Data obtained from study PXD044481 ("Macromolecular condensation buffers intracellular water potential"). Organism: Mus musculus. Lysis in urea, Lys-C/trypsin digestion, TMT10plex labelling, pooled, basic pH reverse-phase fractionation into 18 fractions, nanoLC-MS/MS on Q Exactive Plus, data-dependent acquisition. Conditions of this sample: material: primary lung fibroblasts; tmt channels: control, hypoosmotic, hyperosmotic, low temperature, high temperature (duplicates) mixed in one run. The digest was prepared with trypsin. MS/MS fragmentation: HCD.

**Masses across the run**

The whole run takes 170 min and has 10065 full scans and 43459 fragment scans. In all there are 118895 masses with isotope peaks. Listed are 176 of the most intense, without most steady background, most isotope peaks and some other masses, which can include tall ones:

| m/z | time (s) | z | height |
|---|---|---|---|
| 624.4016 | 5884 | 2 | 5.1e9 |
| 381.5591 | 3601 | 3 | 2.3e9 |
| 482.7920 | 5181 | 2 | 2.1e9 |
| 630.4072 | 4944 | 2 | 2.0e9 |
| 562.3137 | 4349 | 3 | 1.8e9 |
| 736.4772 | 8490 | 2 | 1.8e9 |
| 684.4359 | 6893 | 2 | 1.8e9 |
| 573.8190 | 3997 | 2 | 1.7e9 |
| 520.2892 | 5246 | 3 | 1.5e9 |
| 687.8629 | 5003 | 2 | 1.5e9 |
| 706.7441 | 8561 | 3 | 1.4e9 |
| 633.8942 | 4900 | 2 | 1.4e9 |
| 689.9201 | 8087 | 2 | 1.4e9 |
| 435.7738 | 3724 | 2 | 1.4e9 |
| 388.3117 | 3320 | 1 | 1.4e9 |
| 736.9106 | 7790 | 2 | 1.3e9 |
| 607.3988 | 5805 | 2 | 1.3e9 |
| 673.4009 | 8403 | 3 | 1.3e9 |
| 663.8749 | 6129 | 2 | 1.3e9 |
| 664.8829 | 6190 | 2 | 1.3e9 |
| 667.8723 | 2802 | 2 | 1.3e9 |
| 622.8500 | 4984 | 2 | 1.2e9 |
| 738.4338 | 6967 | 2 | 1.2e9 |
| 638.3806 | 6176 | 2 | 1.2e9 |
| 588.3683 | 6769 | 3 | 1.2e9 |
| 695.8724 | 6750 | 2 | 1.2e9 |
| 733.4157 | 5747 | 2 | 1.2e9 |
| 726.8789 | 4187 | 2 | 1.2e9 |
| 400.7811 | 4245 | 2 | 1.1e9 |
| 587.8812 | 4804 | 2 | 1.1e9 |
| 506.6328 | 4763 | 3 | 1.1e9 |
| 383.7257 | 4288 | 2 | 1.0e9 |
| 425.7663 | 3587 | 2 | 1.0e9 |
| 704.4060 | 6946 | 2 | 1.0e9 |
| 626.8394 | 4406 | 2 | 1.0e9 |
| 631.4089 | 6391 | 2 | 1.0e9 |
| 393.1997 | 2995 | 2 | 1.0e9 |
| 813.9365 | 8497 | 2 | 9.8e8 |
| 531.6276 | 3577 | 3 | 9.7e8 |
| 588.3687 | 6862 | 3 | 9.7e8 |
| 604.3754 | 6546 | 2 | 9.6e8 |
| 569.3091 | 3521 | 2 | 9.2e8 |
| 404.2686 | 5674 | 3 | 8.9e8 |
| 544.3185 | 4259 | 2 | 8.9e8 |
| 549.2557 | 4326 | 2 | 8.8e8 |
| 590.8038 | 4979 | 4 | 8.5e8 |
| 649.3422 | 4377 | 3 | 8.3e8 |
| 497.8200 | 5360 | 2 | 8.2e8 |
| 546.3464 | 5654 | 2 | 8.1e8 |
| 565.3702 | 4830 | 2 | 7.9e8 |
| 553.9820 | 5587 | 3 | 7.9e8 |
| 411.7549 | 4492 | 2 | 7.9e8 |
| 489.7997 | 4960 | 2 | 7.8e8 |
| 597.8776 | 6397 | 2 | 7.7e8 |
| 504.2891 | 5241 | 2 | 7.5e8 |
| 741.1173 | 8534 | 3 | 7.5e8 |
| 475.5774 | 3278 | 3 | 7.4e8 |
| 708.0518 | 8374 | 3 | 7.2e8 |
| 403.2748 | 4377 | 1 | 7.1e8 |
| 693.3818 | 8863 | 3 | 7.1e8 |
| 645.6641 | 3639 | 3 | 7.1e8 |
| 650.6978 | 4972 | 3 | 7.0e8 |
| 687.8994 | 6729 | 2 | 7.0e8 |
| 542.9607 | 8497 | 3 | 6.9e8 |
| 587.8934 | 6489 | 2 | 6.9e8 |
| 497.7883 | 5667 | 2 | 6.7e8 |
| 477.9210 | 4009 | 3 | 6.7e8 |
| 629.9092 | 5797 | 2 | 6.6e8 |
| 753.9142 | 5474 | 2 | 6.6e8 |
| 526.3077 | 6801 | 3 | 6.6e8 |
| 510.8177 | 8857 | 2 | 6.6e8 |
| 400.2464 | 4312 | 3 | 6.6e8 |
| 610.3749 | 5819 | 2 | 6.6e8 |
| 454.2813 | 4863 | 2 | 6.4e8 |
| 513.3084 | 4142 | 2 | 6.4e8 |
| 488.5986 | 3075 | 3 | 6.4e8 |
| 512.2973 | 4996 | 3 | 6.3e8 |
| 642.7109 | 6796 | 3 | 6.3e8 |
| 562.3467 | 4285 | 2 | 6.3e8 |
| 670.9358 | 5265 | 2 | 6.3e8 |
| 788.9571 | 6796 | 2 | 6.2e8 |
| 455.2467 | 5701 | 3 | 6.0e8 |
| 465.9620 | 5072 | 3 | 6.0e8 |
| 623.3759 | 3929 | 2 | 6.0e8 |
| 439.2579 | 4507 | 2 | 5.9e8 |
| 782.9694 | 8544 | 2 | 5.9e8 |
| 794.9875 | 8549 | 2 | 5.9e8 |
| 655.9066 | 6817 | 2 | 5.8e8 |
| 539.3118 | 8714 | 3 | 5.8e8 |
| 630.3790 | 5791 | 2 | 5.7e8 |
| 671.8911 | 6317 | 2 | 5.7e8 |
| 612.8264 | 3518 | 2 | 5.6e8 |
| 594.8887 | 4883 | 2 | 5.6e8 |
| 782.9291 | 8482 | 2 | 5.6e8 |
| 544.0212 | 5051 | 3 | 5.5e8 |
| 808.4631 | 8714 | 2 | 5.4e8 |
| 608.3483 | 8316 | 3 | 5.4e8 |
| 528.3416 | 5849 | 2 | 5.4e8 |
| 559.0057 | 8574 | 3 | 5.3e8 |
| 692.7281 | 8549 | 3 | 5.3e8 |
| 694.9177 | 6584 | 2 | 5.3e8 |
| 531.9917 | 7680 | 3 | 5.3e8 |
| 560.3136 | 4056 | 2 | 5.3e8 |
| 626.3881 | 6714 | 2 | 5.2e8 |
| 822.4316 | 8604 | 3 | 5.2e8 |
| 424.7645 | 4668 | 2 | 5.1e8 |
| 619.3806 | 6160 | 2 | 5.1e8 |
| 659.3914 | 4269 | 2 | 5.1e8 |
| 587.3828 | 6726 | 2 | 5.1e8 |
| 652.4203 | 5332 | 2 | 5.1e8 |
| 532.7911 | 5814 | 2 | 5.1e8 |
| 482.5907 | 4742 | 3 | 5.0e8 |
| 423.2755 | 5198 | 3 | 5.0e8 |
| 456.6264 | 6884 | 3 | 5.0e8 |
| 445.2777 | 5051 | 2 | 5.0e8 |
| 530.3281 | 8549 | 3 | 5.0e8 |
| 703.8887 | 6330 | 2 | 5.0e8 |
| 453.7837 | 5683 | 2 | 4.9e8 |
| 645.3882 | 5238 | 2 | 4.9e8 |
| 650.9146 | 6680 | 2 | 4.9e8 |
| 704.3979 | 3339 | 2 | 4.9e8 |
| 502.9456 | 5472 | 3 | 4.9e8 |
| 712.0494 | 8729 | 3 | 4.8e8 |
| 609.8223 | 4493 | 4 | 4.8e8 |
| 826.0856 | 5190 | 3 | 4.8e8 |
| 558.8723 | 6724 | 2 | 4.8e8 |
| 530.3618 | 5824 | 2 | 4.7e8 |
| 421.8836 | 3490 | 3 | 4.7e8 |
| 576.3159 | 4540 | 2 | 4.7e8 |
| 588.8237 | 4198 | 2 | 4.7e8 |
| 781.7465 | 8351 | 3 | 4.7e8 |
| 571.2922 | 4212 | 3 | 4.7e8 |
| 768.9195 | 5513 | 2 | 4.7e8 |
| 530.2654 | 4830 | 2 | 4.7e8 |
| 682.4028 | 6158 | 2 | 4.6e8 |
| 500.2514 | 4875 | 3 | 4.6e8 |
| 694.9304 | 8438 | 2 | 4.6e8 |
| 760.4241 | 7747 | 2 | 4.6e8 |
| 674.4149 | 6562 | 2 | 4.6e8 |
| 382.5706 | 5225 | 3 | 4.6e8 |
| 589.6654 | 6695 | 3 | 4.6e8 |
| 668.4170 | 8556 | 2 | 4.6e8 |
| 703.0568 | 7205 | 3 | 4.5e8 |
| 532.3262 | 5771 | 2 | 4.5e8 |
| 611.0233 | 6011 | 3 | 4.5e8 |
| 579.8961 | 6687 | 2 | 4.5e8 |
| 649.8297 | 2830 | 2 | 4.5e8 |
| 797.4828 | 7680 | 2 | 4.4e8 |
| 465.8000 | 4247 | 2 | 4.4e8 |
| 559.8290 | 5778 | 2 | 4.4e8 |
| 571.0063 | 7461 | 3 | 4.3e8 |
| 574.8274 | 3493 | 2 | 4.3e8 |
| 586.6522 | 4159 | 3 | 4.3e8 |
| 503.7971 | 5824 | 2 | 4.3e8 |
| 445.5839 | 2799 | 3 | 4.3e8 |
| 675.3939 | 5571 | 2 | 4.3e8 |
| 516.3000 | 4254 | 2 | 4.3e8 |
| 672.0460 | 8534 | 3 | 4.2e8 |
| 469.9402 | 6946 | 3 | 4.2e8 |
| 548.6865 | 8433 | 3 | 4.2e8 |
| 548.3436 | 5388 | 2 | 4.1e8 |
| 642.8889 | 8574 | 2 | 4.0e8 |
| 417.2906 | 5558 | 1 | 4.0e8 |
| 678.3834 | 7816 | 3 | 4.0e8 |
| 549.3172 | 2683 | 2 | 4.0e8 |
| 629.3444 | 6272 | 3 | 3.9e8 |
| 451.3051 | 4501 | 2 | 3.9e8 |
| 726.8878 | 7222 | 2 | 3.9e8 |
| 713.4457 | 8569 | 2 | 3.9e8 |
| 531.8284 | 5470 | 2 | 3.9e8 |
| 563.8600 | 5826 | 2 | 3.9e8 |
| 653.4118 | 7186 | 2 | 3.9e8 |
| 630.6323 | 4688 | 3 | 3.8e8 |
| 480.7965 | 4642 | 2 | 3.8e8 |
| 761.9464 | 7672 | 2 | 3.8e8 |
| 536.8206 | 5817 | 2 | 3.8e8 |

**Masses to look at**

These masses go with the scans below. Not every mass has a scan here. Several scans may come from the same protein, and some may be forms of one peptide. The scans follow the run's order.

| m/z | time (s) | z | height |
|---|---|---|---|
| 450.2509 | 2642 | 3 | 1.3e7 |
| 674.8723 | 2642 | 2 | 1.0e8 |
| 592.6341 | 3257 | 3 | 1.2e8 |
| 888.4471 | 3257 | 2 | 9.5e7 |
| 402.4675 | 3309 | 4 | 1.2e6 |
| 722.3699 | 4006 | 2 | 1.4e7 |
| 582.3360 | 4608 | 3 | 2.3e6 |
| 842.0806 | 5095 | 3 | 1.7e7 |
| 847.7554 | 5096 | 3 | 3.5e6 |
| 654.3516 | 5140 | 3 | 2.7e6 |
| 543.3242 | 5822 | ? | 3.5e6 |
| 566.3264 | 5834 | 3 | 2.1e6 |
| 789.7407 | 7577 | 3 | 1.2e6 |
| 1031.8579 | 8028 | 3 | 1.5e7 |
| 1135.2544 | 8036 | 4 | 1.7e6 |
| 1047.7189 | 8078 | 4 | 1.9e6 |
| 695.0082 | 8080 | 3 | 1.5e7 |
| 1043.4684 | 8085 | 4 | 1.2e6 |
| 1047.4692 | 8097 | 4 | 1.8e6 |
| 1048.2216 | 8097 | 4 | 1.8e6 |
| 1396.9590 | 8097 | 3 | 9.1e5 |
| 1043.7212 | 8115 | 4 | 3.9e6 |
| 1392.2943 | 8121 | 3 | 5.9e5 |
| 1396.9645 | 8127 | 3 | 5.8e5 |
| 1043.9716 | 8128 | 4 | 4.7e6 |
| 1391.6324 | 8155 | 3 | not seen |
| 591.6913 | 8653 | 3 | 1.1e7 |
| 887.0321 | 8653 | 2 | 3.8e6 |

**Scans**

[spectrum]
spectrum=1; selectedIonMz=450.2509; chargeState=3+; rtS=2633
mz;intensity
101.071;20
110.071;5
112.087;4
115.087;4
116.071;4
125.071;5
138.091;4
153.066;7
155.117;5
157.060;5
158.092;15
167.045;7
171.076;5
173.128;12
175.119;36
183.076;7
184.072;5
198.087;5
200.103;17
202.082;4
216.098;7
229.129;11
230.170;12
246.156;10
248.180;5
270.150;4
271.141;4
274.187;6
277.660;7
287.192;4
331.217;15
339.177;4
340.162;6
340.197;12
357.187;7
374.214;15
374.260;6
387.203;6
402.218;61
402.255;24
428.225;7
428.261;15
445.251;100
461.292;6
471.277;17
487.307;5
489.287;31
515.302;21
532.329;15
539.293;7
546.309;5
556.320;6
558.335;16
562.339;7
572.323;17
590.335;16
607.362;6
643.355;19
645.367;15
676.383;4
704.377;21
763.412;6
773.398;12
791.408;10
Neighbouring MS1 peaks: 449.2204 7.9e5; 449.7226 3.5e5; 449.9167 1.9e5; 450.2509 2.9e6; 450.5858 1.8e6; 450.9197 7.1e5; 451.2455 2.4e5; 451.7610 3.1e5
Peak labels: 175.119 is y1 +R, 246.156 is y2 +A, 374.214 is y3 +Q, 445.251 is y4 +A, 558.335 is y5 +I, 645.367 is y6 +S, 331.217 is b1 +(+229.16)-T, 402.255 is b2 +A, 489.287 is b3 +S, 590.335 is b4 +T, 704.377 is b5 +N, 791.408 is b6 +S, 158.092 is y1-NH3, 229.129 is y2-NH3, 357.187 is y3-NH3, 428.225 is y4-NH3, 471.277 is b3-H2O, 572.323 is b4-H2O, 773.398 is b6-H2O, 374.260 is a2, 461.292 is a3, 562.339 is a4, 676.383 is a5, 763.412 is a6, 184.072 is int(NS-H2O), 198.087 is int(TN-H2O), 200.103 is int(AQ), 202.082 is int(NS), 216.098 is int(TN), 271.141 is int(AQA), 101.071 is Q immonium, 112.087 is R-NH3 immonium, 230.170 is tag ion
Best candidate: (+229.16)-TASTNSIAQAR 99%

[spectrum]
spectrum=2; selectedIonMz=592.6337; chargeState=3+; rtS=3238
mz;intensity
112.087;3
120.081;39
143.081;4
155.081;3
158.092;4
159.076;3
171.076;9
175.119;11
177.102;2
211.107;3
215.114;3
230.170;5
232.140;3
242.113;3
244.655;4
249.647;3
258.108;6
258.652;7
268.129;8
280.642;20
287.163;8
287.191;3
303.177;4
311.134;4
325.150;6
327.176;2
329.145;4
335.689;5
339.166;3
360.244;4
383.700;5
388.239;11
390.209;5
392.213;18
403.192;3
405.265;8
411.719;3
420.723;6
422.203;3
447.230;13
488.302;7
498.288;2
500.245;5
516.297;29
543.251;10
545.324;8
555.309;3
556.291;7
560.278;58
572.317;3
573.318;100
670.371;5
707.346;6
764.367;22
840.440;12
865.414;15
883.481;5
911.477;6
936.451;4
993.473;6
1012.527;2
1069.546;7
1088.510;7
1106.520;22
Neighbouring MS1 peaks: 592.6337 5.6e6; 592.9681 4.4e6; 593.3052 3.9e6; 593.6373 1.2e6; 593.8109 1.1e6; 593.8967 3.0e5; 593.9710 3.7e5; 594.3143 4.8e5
Peak labels: 175.119 is y1 +R, 232.140 is y2 +G, 303.177 is y3 +A, 390.209 is y4 +S, 447.230 is y5 +G, 560.278 is y6 +P(+15.99), 280.642 is y6++, 707.346 is y7 +F, 764.367 is y8 +G, 865.414 is y9 +T, 936.451 is y10 +A, 993.473 is y11 +G, 1106.520 is y12 +P(+15.99), 287.191 is b1 +(+229.16)-G, 388.239 is b2 +T, 516.297 is b3 +Q, 573.318 is b4 +G, 670.371 is b5 +P, 840.440 is b7 +P(+15.99)G, 911.477 is b8 +A, 1012.527 is b9 +T, 1069.546 is b10 +G, 158.092 is y1-NH3, 215.114 is y2-NH3, 543.251 is y6-NH3, 1088.510 is y12-H2O, 498.288 is b3-H2O, 555.309 is b4-H2O, 556.291 is b4-NH3, 360.244 is a2, 488.302 is a3, 545.324 is a4, 883.481 is a8, 143.081 is int(P(+15.99)G-CO), 155.081 is int(GP), 159.076 is int(TG), 171.076 is int(P(+15.99)G), 211.107 is int(PP(+15.99)), 242.113 is int(P(+15.99)GA), 258.108 is int(P(+15.99)GS), 268.129 is int(GPP(+15.99)), 325.150 is int(GPP(+15.99)G), 329.145 is int(P(+15.99)GSA), 339.166 is int(PP(+15.99)GA), 112.087 is R-NH3 immonium, 120.081 is F immonium, 230.170 is tag ion
Best candidate: (+229.16)-GTQGPP(+15.99)GATGFP(+15.99)GSAGR 90%

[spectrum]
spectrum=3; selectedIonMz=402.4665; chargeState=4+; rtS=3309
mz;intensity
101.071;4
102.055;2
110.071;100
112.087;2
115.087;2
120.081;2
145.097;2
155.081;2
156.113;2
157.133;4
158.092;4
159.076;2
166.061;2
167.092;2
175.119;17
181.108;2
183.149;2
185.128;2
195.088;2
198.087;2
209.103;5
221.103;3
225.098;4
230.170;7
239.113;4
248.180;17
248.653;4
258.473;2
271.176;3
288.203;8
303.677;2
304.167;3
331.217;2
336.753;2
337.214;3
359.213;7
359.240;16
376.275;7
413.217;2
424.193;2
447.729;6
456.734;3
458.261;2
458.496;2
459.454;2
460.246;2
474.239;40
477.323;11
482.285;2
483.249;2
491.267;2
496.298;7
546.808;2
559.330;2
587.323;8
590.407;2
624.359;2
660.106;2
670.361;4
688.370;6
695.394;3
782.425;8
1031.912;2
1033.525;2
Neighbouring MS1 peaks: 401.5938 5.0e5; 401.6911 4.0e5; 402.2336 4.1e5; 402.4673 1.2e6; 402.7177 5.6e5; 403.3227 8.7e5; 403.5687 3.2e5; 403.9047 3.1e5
Peak labels: 175.119 is y1 +R, 288.203 is y2 +L, 359.240 is y3 +A, 496.298 is y4 +H, 248.653 is y4++, 624.359 is y5 +Q, 695.394 is y6 +A, 782.425 is y7 +S, 460.246 is y8++ +H, 359.213 is b1 +(+229.16)-E, 474.239 is b2 +D, 587.323 is b3 +I, 688.370 is b4 +T, 413.217 is b5++ +H, 456.734 is b6++ +S, 158.092 is y1-NH3, 271.176 is y2-NH3, 304.167 is y5-NH3++, 670.361 is b4-H2O, 447.729 is b6-H2O++, 483.249 is b7-H2O++, 331.217 is a1, 559.330 is a3, 157.133 is int(AL-CO), 159.076 is int(SA), 181.108 is int(HA-CO), 185.128 is int(AL), 209.103 is int(HA), 221.103 is int(TH-H2O), 225.098 is int(HS), 239.113 is int(TH), 424.193 is int(HSAQ), 101.071 is Q immonium, 102.055 is E immonium, 110.071 is H immonium, 112.087 is R-NH3 immonium, 230.170 is tag ion
Best candidate: (+229.16)-EDITHSAQHALR 99%

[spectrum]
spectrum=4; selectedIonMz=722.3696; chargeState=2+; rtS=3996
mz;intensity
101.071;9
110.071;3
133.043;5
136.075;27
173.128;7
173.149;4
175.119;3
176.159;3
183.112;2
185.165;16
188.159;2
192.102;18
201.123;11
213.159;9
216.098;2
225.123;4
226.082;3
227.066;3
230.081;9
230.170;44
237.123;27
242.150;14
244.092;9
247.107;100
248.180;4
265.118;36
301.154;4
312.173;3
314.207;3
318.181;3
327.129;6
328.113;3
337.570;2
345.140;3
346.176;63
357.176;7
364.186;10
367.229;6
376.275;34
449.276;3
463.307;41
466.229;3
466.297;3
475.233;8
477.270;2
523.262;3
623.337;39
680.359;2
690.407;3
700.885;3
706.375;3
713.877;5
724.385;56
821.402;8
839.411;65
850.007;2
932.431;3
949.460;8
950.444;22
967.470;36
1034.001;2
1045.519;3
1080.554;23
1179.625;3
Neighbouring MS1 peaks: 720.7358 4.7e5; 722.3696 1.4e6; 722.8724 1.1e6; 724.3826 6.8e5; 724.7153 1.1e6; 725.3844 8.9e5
Peak labels: 376.275 is y1 +K(+229.16), 463.307 is y2 +S, 623.337 is y3 +C(+57.02), 724.385 is y4 +T, 839.411 is y5 +D, 967.470 is y6 +Q, 1080.554 is y7 +L, 1179.625 is y8 +V, 265.118 is b2 +YT, 364.186 is b3 +V, 477.270 is b4 +L, 821.402 is b7 +QDT, 706.375 is y4-H2O, 949.460 is y6-H2O, 950.444 is y6-NH3, 475.233 is y6-H2O++, 247.107 is b2-H2O, 346.176 is b3-H2O, 237.123 is a2, 449.276 is a4, 173.128 is int(TV-CO), 183.112 is int(TV-H2O), 185.165 is int(VL-CO), 201.123 is int(TV), 213.159 is int(VL), 216.098 is int(QD-CO), 242.150 is int(LQ), 244.092 is int(QD), 314.207 is int(TVL), 327.129 is int(QDT-H2O), 345.140 is int(QDT), 357.176 is int(LQD), 101.071 is Q immonium, 133.043 is C(cam) immonium, 136.075 is Y immonium, 230.170 is tag ion
Best candidate: YTVLQDTC(+57.02)SK(+229.16) 99%

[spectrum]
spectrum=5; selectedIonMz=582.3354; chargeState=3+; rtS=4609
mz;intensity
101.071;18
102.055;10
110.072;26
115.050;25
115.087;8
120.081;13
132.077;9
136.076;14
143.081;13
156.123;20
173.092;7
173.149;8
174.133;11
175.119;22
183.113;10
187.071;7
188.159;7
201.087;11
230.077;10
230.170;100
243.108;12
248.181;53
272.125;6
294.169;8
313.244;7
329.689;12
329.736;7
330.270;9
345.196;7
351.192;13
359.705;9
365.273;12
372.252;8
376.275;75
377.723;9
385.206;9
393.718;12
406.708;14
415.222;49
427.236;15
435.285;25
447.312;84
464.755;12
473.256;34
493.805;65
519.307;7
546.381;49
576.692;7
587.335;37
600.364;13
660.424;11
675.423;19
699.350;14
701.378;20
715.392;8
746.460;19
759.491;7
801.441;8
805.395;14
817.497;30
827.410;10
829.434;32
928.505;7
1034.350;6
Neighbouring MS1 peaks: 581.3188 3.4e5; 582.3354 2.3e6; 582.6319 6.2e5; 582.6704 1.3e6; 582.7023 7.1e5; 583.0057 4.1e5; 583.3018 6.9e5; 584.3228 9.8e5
Peak labels: 175.119 is y1 +R, 345.196 is b1 +(+229.16)-D, 600.364 is b4 +VVG, 829.434 is b6 +ND, 928.505 is b7 +V, 801.441 is a6
Best candidate: (+229.16)-DVVGNDVATILSRR isolated at M+1 60%

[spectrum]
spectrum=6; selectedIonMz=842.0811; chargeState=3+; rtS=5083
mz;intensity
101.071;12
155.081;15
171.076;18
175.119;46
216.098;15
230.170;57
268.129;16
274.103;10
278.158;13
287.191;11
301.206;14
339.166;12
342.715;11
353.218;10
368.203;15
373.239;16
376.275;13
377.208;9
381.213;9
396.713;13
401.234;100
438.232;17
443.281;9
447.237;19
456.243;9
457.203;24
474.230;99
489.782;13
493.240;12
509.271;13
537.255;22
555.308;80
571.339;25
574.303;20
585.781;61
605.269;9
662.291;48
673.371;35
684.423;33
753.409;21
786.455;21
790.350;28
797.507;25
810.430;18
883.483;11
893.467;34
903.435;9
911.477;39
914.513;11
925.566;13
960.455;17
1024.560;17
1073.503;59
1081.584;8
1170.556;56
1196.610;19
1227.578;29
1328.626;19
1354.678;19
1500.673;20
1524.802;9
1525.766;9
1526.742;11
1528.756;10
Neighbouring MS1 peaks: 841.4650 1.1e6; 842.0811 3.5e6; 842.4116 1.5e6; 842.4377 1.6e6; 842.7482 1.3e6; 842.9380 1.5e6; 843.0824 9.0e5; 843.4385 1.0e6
Peak labels: 175.119 is y1 +R, 474.230 is y4 +P(+15.99)GE, 605.269 is y5 +M, 662.291 is y6 +G, 790.350 is y7 +Q, 903.435 is y8 +L, 960.455 is y9 +G, 1073.503 is y10 +P(+15.99), 537.255 is y10++, 1170.556 is y11 +P, 585.781 is y11++, 1227.578 is y12 +G, 1328.626 is y13 +T, 1500.673 is y15 +GD, 287.191 is b1 +(+229.16)-G, 401.234 is b2 +N, 555.308 is b4 +PG, 753.409 is b6 +PT, 810.430 is b7 +G, 911.477 is b8 +T, 1024.560 is b9 +I, 1081.584 is b10 +G, 1196.610 is b11 +D, 1354.678 is b13 +TG, 457.203 is y4-NH3, 893.467 is b8-H2O, 373.239 is a2, 883.483 is a8, 155.081 is int(PG), 171.076 is int(P(+15.99)G), 268.129 is int(GPP(+15.99)), 274.103 is int(GDT), 381.213 is int(PP(+15.99)GL), 509.271 is int(PP(+15.99)GLQ), 101.071 is Q immonium, 230.170 is tag ion
Best candidate: (+229.16)-GNPGPTGTIGDTGPP(+15.99)GLQGMP(+15.99)GER 75%

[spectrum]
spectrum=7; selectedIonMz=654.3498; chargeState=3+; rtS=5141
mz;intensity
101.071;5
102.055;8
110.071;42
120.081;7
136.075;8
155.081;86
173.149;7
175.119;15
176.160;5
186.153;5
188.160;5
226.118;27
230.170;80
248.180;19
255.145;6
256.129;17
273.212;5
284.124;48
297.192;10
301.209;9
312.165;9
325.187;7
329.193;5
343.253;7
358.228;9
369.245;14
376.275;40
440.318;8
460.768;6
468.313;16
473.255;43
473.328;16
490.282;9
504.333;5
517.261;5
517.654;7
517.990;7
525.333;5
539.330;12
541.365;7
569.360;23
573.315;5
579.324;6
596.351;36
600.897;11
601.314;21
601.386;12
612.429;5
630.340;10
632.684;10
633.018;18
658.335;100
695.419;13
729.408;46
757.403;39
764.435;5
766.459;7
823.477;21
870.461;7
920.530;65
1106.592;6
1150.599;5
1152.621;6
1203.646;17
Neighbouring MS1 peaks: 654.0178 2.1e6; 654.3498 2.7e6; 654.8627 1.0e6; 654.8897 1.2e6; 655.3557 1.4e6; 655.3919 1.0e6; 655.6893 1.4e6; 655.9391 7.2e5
Peak labels: 175.119 is y1 +R, 329.193 is y3 +GP, 539.330 is y5 +PL, 596.351 is y6 +G, 695.419 is y7 +V, 766.459 is y8 +A, 823.477 is y9 +G, 920.530 is y10 +P, 460.768 is y10++, 1106.592 is y12 +GE, 1203.646 is y13 +P, 301.209 is b1 +(+229.16)-A, 358.228 is b2 +G, 473.255 is b3 +D, 601.314 is b4 +Q, 658.335 is b5 +G, 757.403 is b6 +V, 255.145 is y2-NH3, 312.165 is y3-NH3, 579.324 is y6-NH3, 273.212 is a1, 573.315 is a4, 630.340 is a5, 729.408 is a6, 226.118 is int(PGA), 284.124 is int(PGE), 325.187 is int(PGAV), 101.071 is Q immonium, 102.055 is E immonium, 230.170 is tag ion
Best candidate: (+229.16)-AGDQGVPGEPGAVGPLGPR isolated at M+1 90%

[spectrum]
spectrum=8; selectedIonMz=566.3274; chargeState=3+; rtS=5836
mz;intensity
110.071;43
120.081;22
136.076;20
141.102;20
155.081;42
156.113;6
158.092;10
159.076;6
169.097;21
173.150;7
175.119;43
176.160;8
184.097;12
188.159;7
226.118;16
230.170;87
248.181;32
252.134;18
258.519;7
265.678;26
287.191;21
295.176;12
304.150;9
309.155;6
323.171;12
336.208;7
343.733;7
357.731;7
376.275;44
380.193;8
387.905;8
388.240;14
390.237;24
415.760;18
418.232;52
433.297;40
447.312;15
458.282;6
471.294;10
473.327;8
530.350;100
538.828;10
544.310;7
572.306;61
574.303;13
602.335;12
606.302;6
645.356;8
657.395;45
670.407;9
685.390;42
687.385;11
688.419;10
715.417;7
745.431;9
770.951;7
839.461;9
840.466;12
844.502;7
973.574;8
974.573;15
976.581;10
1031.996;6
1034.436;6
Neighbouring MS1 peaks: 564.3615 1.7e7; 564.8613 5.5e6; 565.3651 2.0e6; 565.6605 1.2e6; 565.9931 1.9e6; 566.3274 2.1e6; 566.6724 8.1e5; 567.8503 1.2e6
Peak labels: 376.275 is y1 +K(+229.16), 433.297 is y2 +G, 530.350 is y3 +P, 265.678 is y3++, 688.419 is y5 +GT, 287.191 is b1 +(+229.16)-G, 418.232 is b2 +M, 572.306 is b4 +PG, 685.390 is b5 +L, 839.461 is b7 +PG, 670.407 is y5-H2O, 390.237 is a2, 544.310 is a4, 657.395 is a5, 226.118 is int(GPA), 252.134 is int(PGP), 323.171 is int(PGPA), 380.193 is int(PGPAG), 230.170 is tag ion, 840.466 is b7 isotope
Best candidate: (+229.16)-GMPGLPGPAGTPGK(+229.16) isolated at M+2 99%

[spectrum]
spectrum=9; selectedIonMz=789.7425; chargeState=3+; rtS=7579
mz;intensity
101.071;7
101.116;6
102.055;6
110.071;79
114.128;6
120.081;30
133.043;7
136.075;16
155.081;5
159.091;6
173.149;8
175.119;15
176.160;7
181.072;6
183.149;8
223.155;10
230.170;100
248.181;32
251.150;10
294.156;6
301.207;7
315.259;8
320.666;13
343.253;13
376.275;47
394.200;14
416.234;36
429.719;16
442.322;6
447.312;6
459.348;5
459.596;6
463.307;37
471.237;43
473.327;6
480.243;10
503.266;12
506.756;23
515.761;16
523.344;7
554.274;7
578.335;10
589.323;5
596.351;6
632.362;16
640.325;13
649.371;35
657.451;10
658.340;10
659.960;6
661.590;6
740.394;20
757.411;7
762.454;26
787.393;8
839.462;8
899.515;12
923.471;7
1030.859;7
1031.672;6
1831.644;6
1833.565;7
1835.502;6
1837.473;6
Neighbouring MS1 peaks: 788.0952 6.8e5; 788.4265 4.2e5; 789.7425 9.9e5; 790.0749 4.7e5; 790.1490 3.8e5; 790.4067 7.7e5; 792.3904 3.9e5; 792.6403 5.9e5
Peak labels: 376.275 is y1 +K(+229.16), 463.307 is y2 +S, 578.335 is y3 +D, 649.371 is y4 +A, 762.454 is y5 +L, 899.515 is y6 +H, 301.207 is b1 +(+229.16)-A, 416.234 is b2 +N(+0.98), 503.266 is b3 +S, 640.325 is b4 +H, 320.666 is b4++, 787.393 is b5 +F, 394.200 is b5++, 429.719 is b6++ +A, 480.243 is b7++ +T, 515.761 is b8++ +A, 223.155 is y2-H2O++, 471.237 is b7-H2O++, 506.756 is b8-H2O++, 251.150 is int(HL), 101.071 is Q immonium, 110.071 is H immonium, 120.081 is F immonium, 136.075 is Y immonium, 230.170 is tag ion
Best candidate: (+229.16)-AN(+0.98)SHFATAFYQHLADSK(+229.16) 99%

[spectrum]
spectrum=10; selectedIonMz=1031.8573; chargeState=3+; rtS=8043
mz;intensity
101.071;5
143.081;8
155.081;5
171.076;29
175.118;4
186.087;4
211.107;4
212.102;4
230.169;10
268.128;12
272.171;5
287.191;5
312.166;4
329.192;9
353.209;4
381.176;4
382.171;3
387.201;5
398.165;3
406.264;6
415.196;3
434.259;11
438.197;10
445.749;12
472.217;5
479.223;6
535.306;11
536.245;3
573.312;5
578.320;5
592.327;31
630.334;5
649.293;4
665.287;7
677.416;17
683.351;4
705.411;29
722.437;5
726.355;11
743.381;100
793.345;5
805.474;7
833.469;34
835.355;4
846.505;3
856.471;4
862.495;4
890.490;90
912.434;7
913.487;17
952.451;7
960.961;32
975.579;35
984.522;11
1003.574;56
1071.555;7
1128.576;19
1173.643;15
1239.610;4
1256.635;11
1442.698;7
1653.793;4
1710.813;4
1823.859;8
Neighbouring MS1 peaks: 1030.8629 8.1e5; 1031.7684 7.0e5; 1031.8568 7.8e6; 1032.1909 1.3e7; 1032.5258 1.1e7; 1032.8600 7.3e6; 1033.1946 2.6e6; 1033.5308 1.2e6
Peak labels: 175.118 is y1 +R, 272.171 is y2 +P, 329.192 is y3 +G, 573.312 is y5 +PF, 630.334 is y6 +G, 743.381 is y7 +P(+15.99), 856.471 is y8 +I, 913.487 is y9 +G, 984.522 is y10 +A, 1071.555 is y11 +S, 1128.576 is y12 +G, 1256.635 is y13 +Q, 1442.698 is y15 +GE, 1653.793 is y17 +PN, 1710.813 is y18 +G, 1823.859 is y19 +P(+15.99), 912.434 is y19++, 960.961 is y20++ +P, 287.191 is b1 +(+229.16)-G, 434.259 is b2 +F, 535.306 is b3 +T, 592.327 is b4 +G, 705.411 is b5 +L, 833.469 is b6 +Q, 890.490 is b7 +G, 1003.574 is b8 +L, 1173.643 is b10 +P(+15.99)G, 312.166 is y3-NH3, 726.355 is y7-NH3, 1239.610 is y13-NH3, 952.451 is y20-NH3++, 406.264 is a2, 677.416 is a5, 805.474 is a6, 862.495 is a7, 975.579 is a8, 143.081 is int(P(+15.99)G-CO), 155.081 is int(GP), 171.076 is int(P(+15.99)G), 186.087 is int(QG), 211.107 is int(PP(+15.99)), 212.102 is int(PN), 268.128 is int(P(+15.99)GP), 381.176 is int(P(+15.99)GPP(+15.99)), 382.171 is int(P(+15.99)GPN), 398.165 is int(PNGE), 415.196 is int(P(+15.99)GPF), 438.197 is int(P(+15.99)GPP(+15.99)G), 472.217 is int(P(+15.99)GPFG), 479.223 is int(PP(+15.99)GPN), 536.245 is int(PP(+15.99)GPNG), 101.071 is Q immonium, 230.169 is tag ion
Best candidate: (+229.16)-GFTGLQGLP(+15.99)GPP(+15.99)GPNGEQGSAGIP(+15.99)GPFGPR 75%

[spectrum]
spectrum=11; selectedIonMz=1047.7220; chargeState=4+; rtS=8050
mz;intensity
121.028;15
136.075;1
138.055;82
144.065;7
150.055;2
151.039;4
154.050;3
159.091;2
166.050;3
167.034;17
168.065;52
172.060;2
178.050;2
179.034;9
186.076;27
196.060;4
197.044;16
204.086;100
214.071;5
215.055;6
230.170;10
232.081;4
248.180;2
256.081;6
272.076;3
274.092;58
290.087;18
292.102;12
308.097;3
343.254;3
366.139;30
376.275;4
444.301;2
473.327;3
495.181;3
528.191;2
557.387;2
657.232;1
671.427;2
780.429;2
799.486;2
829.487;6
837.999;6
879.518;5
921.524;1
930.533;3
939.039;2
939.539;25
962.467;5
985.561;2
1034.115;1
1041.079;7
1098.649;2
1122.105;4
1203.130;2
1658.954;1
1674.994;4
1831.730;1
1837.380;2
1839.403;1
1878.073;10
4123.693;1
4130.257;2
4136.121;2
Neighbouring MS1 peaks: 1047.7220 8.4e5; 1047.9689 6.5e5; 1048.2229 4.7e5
Peak labels: 376.275 is y1 +K(+229.16), 343.254 is b1 +(+229.16)-L, 444.301 is b2 +T, 557.387 is b3 +I, 671.427 is b4 +N, 799.486 is b5 +Q, 985.561 is b6 +W, 1098.649 is b7 +I, 138.055 is HexNAc fragment, 144.065 is HexNAc fragment, 168.065 is HexNAc-2H2O, 186.076 is HexNAc-H2O, 204.086 is HexNAc, 274.092 is NeuAc-H2O, 290.087 is NeuGc-H2O, 292.102 is NeuAc, 308.097 is NeuGc, 366.139 is HexHexNAc, 528.191 is Hex2HexNAc, 657.232 is HexHexNAcNeuAc, 837.999 is Y0++, 939.539 is Y1++, 1041.079 is Y2++, 1122.105 is Y3++, 1203.130 is Y4++, 1674.994 is Y0, 1878.073 is Y1, 159.091 is W immonium, 230.170 is tag ion
Best candidate: (+229.16)-LTINQWISN(+2511.86)K(+229.16) isolated at M+1 90%

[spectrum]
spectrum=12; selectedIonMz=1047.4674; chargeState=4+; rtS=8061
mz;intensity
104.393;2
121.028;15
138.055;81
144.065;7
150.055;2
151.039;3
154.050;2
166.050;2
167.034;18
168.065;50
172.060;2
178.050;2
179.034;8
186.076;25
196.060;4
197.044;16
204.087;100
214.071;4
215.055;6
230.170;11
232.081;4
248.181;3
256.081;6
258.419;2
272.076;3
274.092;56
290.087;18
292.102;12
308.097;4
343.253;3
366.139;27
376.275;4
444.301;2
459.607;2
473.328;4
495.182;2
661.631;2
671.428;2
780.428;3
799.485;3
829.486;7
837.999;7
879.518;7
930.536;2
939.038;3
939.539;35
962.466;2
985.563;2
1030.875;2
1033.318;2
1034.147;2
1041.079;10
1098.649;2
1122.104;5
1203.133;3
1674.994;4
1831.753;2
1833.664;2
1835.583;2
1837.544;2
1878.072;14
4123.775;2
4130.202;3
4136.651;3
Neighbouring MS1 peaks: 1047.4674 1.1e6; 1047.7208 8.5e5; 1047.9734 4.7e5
Peak labels: 376.275 is y1 +K(+229.16), 343.253 is b1 +(+229.16)-L, 444.301 is b2 +T, 671.428 is b4 +IN, 799.485 is b5 +Q, 985.563 is b6 +W, 1098.649 is b7 +I, 138.055 is HexNAc fragment, 144.065 is HexNAc fragment, 168.065 is HexNAc-2H2O, 186.076 is HexNAc-H2O, 204.087 is HexNAc, 274.092 is NeuAc-H2O, 290.087 is NeuGc-H2O, 292.102 is NeuAc, 308.097 is NeuGc, 366.139 is HexHexNAc, 837.999 is Y0++, 939.539 is Y1++, 1041.079 is Y2++, 1122.104 is Y3++, 1203.133 is Y4++, 1674.994 is Y0, 1878.072 is Y1, 230.170 is tag ion
Best candidate: (+229.16)-LTINQWISN(+2511.86)K(+229.16) 90%

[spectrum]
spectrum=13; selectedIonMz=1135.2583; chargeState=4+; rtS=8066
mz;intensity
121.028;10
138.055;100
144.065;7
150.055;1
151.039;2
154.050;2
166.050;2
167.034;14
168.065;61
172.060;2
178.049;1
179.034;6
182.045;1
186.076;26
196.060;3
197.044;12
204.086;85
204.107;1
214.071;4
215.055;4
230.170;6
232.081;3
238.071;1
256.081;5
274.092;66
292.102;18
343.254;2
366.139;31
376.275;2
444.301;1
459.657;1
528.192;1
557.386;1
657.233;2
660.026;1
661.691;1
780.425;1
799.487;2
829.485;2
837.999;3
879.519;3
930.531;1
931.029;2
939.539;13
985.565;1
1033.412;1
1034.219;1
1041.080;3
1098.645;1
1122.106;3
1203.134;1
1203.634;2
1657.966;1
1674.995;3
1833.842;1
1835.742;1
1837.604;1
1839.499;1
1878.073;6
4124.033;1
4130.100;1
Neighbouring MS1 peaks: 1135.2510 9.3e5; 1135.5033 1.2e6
Peak labels: 376.275 is y1 +K(+229.16), 343.254 is b1 +(+229.16)-L, 444.301 is b2 +T, 557.386 is b3 +I, 799.487 is b5 +NQ, 985.565 is b6 +W, 1098.645 is b7 +I, 138.055 is HexNAc fragment, 144.065 is HexNAc fragment, 168.065 is HexNAc-2H2O, 186.076 is HexNAc-H2O, 204.086 is HexNAc, 274.092 is NeuAc-H2O, 292.102 is NeuAc, 366.139 is HexHexNAc, 528.192 is Hex2HexNAc, 657.233 is HexHexNAcNeuAc, 837.999 is Y0++, 939.539 is Y1++, 1041.080 is Y2++, 1122.106 is Y3++, 1203.134 is Y4++, 1674.995 is Y0, 1878.073 is Y1, 230.170 is tag ion, 1203.634 is Y4++ isotope
Best candidate: (+229.16)-LTINQWISN(+2861.00)K(+229.16) isolated at M+2 90%

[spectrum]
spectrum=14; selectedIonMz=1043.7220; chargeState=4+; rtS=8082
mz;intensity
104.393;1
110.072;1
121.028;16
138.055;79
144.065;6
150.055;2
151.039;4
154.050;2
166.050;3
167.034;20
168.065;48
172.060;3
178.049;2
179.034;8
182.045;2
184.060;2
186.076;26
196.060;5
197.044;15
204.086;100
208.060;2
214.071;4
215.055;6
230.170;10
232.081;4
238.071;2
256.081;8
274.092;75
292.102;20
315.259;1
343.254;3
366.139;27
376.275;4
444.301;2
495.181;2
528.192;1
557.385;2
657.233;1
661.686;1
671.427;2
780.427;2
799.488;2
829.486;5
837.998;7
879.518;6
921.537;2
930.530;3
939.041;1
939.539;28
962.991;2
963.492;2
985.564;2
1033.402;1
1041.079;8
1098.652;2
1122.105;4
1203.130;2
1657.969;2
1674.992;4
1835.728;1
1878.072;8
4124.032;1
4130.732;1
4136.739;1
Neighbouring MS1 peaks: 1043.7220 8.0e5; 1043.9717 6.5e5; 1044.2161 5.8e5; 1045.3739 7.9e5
Peak labels: 376.275 is y1 +K(+229.16), 343.254 is b1 +(+229.16)-L, 444.301 is b2 +T, 557.385 is b3 +I, 671.427 is b4 +N, 799.488 is b5 +Q, 985.564 is b6 +W, 1098.652 is b7 +I, 315.259 is a1, 138.055 is HexNAc fragment, 144.065 is HexNAc fragment, 168.065 is HexNAc-2H2O, 186.076 is HexNAc-H2O, 204.086 is HexNAc, 274.092 is NeuAc-H2O, 292.102 is NeuAc, 366.139 is HexHexNAc, 528.192 is Hex2HexNAc, 657.233 is HexHexNAcNeuAc, 837.998 is Y0++, 939.539 is Y1++, 1041.079 is Y2++, 1122.105 is Y3++, 1203.130 is Y4++, 1674.992 is Y0, 1878.072 is Y1, 230.170 is tag ion
Best candidate: (+229.16)-LTINQWISN(+2495.87)K(+229.16) isolated at M+1 90%

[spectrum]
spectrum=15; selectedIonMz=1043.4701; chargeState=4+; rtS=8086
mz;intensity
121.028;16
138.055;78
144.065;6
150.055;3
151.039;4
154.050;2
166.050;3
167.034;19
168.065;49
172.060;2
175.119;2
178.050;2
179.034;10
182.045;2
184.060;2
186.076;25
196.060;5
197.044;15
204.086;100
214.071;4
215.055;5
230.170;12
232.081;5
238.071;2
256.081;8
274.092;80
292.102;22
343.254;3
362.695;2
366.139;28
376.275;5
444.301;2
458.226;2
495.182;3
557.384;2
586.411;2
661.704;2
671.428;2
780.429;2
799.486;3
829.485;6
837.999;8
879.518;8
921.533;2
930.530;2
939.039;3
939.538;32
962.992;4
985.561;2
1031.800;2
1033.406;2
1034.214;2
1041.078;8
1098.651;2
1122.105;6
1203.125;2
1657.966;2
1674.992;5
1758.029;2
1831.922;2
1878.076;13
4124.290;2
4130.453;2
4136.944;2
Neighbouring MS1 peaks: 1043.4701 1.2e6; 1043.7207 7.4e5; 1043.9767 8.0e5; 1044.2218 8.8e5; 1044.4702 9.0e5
Peak labels: 376.275 is y1 +K(+229.16), 343.254 is b1 +(+229.16)-L, 444.301 is b2 +T, 557.384 is b3 +I, 671.428 is b4 +N, 799.486 is b5 +Q, 985.561 is b6 +W, 1098.651 is b7 +I, 138.055 is HexNAc fragment, 144.065 is HexNAc fragment, 168.065 is HexNAc-2H2O, 186.076 is HexNAc-H2O, 204.086 is HexNAc, 274.092 is NeuAc-H2O, 292.102 is NeuAc, 366.139 is HexHexNAc, 837.999 is Y0++, 939.538 is Y1++, 1041.078 is Y2++, 1122.105 is Y3++, 1203.125 is Y4++, 1674.992 is Y0, 1878.076 is Y1, 230.170 is tag ion
Best candidate: (+229.16)-LTINQWISN(+2495.87)K(+229.16) 90%

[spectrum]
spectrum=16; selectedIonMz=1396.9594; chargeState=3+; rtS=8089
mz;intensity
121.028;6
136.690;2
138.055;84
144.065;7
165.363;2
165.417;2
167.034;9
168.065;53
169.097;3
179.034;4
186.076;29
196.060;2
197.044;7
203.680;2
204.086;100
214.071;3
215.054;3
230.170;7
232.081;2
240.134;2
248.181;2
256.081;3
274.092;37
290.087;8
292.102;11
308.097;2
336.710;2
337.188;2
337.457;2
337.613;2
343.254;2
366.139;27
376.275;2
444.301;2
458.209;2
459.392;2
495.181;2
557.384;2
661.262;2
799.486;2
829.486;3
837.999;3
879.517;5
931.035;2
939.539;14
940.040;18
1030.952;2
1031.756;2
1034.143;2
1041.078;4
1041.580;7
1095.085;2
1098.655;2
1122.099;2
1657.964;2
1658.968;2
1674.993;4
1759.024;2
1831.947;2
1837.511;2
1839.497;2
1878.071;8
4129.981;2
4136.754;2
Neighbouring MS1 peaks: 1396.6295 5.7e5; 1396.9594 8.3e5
Peak labels: 376.275 is y1 +K(+229.16), 343.254 is b1 +(+229.16)-L, 444.301 is b2 +T, 557.384 is b3 +I, 799.486 is b5 +NQ, 1098.655 is b7 +WI, 138.055 is HexNAc fragment, 144.065 is HexNAc fragment, 168.065 is HexNAc-2H2O, 186.076 is HexNAc-H2O, 204.086 is HexNAc, 274.092 is NeuAc-H2O, 290.087 is NeuGc-H2O, 292.102 is NeuAc, 308.097 is NeuGc, 366.139 is HexHexNAc, 837.999 is Y0++, 939.539 is Y1++, 1041.078 is Y2++, 1122.099 is Y3++, 1674.993 is Y0, 1878.071 is Y1, 230.170 is tag ion, 940.040 is Y1++ isotope, 1041.580 is Y2++ isotope
Best candidate: (+229.16)-LTINQWISN(+2511.86)K(+229.16) isolated at M+2 90%

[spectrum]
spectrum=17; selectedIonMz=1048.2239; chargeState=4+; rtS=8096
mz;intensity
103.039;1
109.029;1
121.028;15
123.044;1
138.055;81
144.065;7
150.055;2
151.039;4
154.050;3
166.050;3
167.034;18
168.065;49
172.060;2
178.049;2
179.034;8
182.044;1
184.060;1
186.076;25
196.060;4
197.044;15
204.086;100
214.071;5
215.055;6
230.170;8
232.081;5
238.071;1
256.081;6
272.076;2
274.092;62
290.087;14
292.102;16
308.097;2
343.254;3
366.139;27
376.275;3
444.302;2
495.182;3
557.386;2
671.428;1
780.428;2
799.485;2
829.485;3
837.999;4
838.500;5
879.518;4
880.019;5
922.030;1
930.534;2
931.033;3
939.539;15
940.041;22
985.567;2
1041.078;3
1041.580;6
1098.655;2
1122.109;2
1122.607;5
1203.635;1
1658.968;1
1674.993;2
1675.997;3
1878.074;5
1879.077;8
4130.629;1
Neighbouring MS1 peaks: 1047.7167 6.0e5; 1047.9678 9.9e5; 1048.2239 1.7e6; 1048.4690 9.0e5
Peak labels: 376.275 is y1 +K(+229.16), 343.254 is b1 +(+229.16)-L, 444.302 is b2 +T, 557.386 is b3 +I, 671.428 is b4 +N, 799.485 is b5 +Q, 985.567 is b6 +W, 1098.655 is b7 +I, 138.055 is HexNAc fragment, 144.065 is HexNAc fragment, 168.065 is HexNAc-2H2O, 186.076 is HexNAc-H2O, 204.086 is HexNAc, 366.139 is HexHexNAc, 837.999 is Y0++, 939.539 is Y1++, 1041.078 is Y2++, 1122.109 is Y3++, 1674.993 is Y0, 1878.074 is Y1, 230.170 is tag ion, 838.500 is Y0++ isotope, 940.041 is Y1++ isotope, 1041.580 is Y2++ isotope, 1122.607 is Y3++ isotope, 1675.997 is Y0 isotope, 1879.077 is Y1 isotope
Best candidate: (+229.16)-LTINQWISNK(+229.16) plus an N-glycan near 2515 Da; its composition is open 90%

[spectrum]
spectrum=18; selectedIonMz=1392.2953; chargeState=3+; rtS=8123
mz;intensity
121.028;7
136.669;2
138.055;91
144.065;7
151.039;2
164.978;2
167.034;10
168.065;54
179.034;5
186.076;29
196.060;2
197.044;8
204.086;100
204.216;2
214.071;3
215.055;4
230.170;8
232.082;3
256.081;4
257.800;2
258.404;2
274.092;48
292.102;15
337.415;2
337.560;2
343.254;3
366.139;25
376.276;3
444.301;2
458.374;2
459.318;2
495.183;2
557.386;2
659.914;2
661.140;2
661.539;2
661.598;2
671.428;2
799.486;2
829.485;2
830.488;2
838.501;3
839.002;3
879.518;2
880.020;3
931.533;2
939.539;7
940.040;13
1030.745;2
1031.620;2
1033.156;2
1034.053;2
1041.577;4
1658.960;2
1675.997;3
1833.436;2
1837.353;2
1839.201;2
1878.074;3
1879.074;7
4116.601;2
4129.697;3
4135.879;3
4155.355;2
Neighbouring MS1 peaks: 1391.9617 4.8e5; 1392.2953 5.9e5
Peak labels: no assignments
Best candidate: unassigned

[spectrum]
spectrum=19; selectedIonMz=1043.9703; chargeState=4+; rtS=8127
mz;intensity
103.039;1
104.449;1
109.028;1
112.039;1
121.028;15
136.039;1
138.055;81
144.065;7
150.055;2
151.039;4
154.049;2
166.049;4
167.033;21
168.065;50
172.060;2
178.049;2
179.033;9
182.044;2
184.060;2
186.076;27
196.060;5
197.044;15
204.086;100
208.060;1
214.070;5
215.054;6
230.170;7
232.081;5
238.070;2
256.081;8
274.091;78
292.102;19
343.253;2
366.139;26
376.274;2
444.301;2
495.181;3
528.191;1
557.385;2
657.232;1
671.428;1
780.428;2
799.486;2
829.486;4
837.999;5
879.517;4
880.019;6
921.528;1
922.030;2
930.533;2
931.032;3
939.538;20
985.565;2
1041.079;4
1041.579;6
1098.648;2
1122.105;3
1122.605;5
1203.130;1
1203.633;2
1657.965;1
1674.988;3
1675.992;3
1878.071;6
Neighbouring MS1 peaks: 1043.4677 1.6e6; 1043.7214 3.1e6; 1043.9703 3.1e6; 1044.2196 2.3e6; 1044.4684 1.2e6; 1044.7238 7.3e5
Peak labels: 376.274 is y1 +K(+229.16), 343.253 is b1 +(+229.16)-L, 444.301 is b2 +T, 557.385 is b3 +I, 671.428 is b4 +N, 799.486 is b5 +Q, 985.565 is b6 +W, 1098.648 is b7 +I, 138.055 is HexNAc fragment, 144.065 is HexNAc fragment, 168.065 is HexNAc-2H2O, 186.076 is HexNAc-H2O, 204.086 is HexNAc, 274.091 is NeuAc-H2O, 292.102 is NeuAc, 366.139 is HexHexNAc, 528.191 is Hex2HexNAc, 657.232 is HexHexNAcNeuAc, 837.999 is Y0++, 939.538 is Y1++, 1041.079 is Y2++, 1122.105 is Y3++, 1203.130 is Y4++, 1674.988 is Y0, 1878.071 is Y1, 230.170 is tag ion, 1041.579 is Y2++ isotope, 1122.605 is Y3++ isotope, 1203.633 is Y4++ isotope, 1675.992 is Y0 isotope
Best candidate: (+229.16)-LTINQWISN(+2495.87)K(+229.16) isolated at M+2 90%

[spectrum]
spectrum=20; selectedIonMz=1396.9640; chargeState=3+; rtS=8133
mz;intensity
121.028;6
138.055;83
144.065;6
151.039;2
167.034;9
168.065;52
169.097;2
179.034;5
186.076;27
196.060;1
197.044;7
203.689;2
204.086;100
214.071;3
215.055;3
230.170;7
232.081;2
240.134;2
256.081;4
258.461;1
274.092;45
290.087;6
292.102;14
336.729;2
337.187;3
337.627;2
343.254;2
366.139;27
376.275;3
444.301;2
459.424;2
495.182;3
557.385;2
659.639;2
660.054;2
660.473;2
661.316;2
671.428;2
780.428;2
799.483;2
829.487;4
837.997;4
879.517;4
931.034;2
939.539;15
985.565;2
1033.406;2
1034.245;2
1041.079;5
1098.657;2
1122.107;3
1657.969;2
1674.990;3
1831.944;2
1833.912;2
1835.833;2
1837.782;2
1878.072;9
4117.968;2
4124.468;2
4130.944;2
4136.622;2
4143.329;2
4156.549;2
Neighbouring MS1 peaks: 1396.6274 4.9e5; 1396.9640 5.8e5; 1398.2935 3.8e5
Peak labels: 376.275 is y1 +K(+229.16), 343.254 is b1 +(+229.16)-L, 444.301 is b2 +T, 557.385 is b3 +I, 671.428 is b4 +N, 799.483 is b5 +Q, 985.565 is b6 +W, 1098.657 is b7 +I, 138.055 is HexNAc fragment, 144.065 is HexNAc fragment, 168.065 is HexNAc-2H2O, 186.076 is HexNAc-H2O, 204.086 is HexNAc, 274.092 is NeuAc-H2O, 290.087 is NeuGc-H2O, 292.102 is NeuAc, 366.139 is HexHexNAc, 837.997 is Y0++, 939.539 is Y1++, 1041.079 is Y2++, 1122.107 is Y3++, 1674.990 is Y0, 1878.072 is Y1, 230.170 is tag ion
Best candidate: (+229.16)-LTINQWISN(+2511.86)K(+229.16) isolated at M+2 90%

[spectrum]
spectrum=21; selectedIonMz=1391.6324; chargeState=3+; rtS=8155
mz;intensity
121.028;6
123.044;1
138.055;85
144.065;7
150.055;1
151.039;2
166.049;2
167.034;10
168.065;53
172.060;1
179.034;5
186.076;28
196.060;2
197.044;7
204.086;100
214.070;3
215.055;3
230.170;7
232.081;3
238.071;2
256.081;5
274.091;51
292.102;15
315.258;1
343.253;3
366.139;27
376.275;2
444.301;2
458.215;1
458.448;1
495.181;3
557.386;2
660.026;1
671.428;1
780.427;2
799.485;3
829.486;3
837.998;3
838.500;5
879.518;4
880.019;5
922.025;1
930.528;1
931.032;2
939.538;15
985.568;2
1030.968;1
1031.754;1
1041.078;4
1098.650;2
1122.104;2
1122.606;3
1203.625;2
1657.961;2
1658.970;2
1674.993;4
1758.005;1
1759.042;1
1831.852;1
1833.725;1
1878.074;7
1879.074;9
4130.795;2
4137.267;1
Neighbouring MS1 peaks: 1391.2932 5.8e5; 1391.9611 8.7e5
Peak labels: 376.275 is y1 +K(+229.16), 343.253 is b1 +(+229.16)-L, 444.301 is b2 +T, 557.386 is b3 +I, 671.428 is b4 +N, 799.485 is b5 +Q, 985.568 is b6 +W, 1098.650 is b7 +I, 315.258 is a1, 138.055 is HexNAc fragment, 144.065 is HexNAc fragment, 168.065 is HexNAc-2H2O, 186.076 is HexNAc-H2O, 204.086 is HexNAc, 274.091 is NeuAc-H2O, 292.102 is NeuAc, 366.139 is HexHexNAc, 837.998 is Y0++, 939.538 is Y1++, 1041.078 is Y2++, 1122.104 is Y3++, 1674.993 is Y0, 1878.074 is Y1, 230.170 is tag ion, 838.500 is Y0++ isotope, 1122.606 is Y3++ isotope, 1879.074 is Y1 isotope
Best candidate: (+229.16)-LTINQWISN(+2495.87)K(+229.16) isolated at M+2 90%

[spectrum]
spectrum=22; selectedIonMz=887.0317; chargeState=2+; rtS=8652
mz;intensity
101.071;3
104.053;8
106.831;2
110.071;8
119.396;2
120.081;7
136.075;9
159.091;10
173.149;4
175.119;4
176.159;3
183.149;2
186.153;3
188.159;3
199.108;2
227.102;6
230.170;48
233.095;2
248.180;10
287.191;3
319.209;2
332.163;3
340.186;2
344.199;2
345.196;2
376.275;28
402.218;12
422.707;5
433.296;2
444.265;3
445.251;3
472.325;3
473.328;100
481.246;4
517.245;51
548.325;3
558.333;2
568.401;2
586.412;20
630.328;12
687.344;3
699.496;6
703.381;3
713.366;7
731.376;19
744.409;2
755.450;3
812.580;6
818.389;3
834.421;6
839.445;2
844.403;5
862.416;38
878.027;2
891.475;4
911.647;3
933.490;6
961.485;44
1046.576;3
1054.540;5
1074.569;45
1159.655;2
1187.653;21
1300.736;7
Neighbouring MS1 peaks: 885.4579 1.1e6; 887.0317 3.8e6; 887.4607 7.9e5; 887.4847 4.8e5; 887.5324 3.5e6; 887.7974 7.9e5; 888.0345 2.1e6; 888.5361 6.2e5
Peak labels: 376.275 is y1 +K(+229.16), 473.328 is y2 +P, 586.412 is y3 +L, 699.496 is y4 +I, 812.580 is y5 +L, 911.647 is y6 +V, 287.191 is b1 +(+229.16)-G, 402.218 is b2 +D, 517.245 is b3 +D, 630.328 is b4 +I, 731.376 is b5 +T, 862.416 is b6 +M, 961.485 is b7 +V, 1074.569 is b8 +L, 1187.653 is b9 +I, 1300.736 is b10 +L, 568.401 is y3-H2O, 713.366 is b5-H2O, 844.403 is b6-H2O, 703.381 is a5, 834.421 is a6, 933.490 is a7, 1046.576 is a8, 1159.655 is a9, 878.027 is precursor-H2O++, 233.095 is int(TM), 332.163 is int(TMV), 344.199 is int(MVL), 445.251 is int(ITMV), 104.053 is M immonium, 230.170 is tag ion
Best candidate: (+229.16)-GDDITMVLILPK(+229.16) 99%

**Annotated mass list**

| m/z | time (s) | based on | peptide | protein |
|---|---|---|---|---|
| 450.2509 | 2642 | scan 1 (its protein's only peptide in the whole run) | (+229.16)-TASTNSIAQAR | Gng12 (rests on one peptide) |
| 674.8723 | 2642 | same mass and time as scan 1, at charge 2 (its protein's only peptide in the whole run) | (+229.16)-TASTNSIAQAR | Gng12 (rests on one peptide) |
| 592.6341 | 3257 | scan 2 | (+229.16)-GTQGPP(+15.99)GATGFP(+15.99)GSAGR | Col5a2 |
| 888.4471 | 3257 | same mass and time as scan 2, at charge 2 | (+229.16)-GTQGPP(+15.99)GATGFP(+15.99)GSAGR | Col5a2 |
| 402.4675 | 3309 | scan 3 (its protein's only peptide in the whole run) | (+229.16)-EDITHSAQHALR | Strbp (rests on one peptide) |
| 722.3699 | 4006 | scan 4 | YTVLQDTC(+57.02)SK(+229.16) | Col5a2 |
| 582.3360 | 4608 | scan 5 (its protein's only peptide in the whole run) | (+229.16)-DVVGNDVATILSRR isolated at M+1 (uncertain) | Wasf2, if the peptide is right (rests on one peptide) |
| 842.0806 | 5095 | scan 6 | (+229.16)-GNPGPTGTIGDTGPP(+15.99)GLQGMP(+15.99)GER (uncertain) | Col5a2, if the peptide is right |
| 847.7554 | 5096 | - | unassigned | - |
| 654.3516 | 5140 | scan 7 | (+229.16)-AGDQGVPGEPGAVGPLGPR isolated at M+1 | Col5a2 |
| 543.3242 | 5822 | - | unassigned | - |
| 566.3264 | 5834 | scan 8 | (+229.16)-GMPGLPGPAGTPGK(+229.16) isolated at M+2 | Col5a2 |
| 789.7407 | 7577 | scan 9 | (+229.16)-AN(+0.98)SHFATAFYQHLADSK(+229.16) | SERPINC1 of Bos taurus, a contaminant |
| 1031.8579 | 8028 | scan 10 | (+229.16)-GFTGLQGLP(+15.99)GPP(+15.99)GPNGEQGSAGIP(+15.99)GPFGPR (uncertain) | Col5a2, if the peptide is right |
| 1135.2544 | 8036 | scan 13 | (+229.16)-LTINQWISN(+2861.00)K(+229.16) isolated at M+2 | SERPINC1 of Bos taurus, a contaminant |
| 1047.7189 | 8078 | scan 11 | (+229.16)-LTINQWISN(+2511.86)K(+229.16) isolated at M+1 | SERPINC1 of Bos taurus, a contaminant |
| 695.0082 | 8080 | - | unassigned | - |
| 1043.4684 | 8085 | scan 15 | (+229.16)-LTINQWISN(+2495.87)K(+229.16) | SERPINC1 of Bos taurus, a contaminant |
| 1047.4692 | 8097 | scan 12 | (+229.16)-LTINQWISN(+2511.86)K(+229.16) | SERPINC1 of Bos taurus, a contaminant |
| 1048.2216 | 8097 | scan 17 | (+229.16)-LTINQWISNK(+229.16) with an N-glycan of about 2515 Da, composition not settled | SERPINC1 of Bos taurus, a contaminant |
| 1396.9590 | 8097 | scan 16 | (+229.16)-LTINQWISN(+2511.86)K(+229.16) isolated at M+2 | SERPINC1 of Bos taurus, a contaminant |
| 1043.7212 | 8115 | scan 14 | (+229.16)-LTINQWISN(+2495.87)K(+229.16) isolated at M+1 | SERPINC1 of Bos taurus, a contaminant |
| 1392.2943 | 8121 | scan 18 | unassigned | - |
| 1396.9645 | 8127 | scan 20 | (+229.16)-LTINQWISN(+2511.86)K(+229.16) isolated at M+2 | SERPINC1 of Bos taurus, a contaminant |
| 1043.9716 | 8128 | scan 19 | (+229.16)-LTINQWISN(+2495.87)K(+229.16) isolated at M+2 | SERPINC1 of Bos taurus, a contaminant |
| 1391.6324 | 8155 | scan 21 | (+229.16)-LTINQWISN(+2495.87)K(+229.16) isolated at M+2 | SERPINC1 of Bos taurus, a contaminant |
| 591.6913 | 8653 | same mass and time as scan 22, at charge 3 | (+229.16)-GDDITMVLILPK(+229.16) | SERPINC1 of Bos taurus, a contaminant |
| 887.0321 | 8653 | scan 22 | (+229.16)-GDDITMVLILPK(+229.16) | SERPINC1 of Bos taurus, a contaminant |

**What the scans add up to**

- Scans 2, 4, 7 and 8: 4 peptides of Collagen alpha-2(V) chain (Col5a2, Q3U962). These scans cover residues 690-708, 898-914, 1003-1016 and 1441-1450 of its 1497 residues. Scans 6 and 10 may belong here too.
- Scans 9, 11, 12, 13, 14, 15, 16, 17, 19, 20, 21 and 22: 3 peptides of Antithrombin-III (SERPINC1, P41361, Bos taurus), a common contaminant. These scans cover residues 87-103, 217-226 and 309-320 of its 465 residues.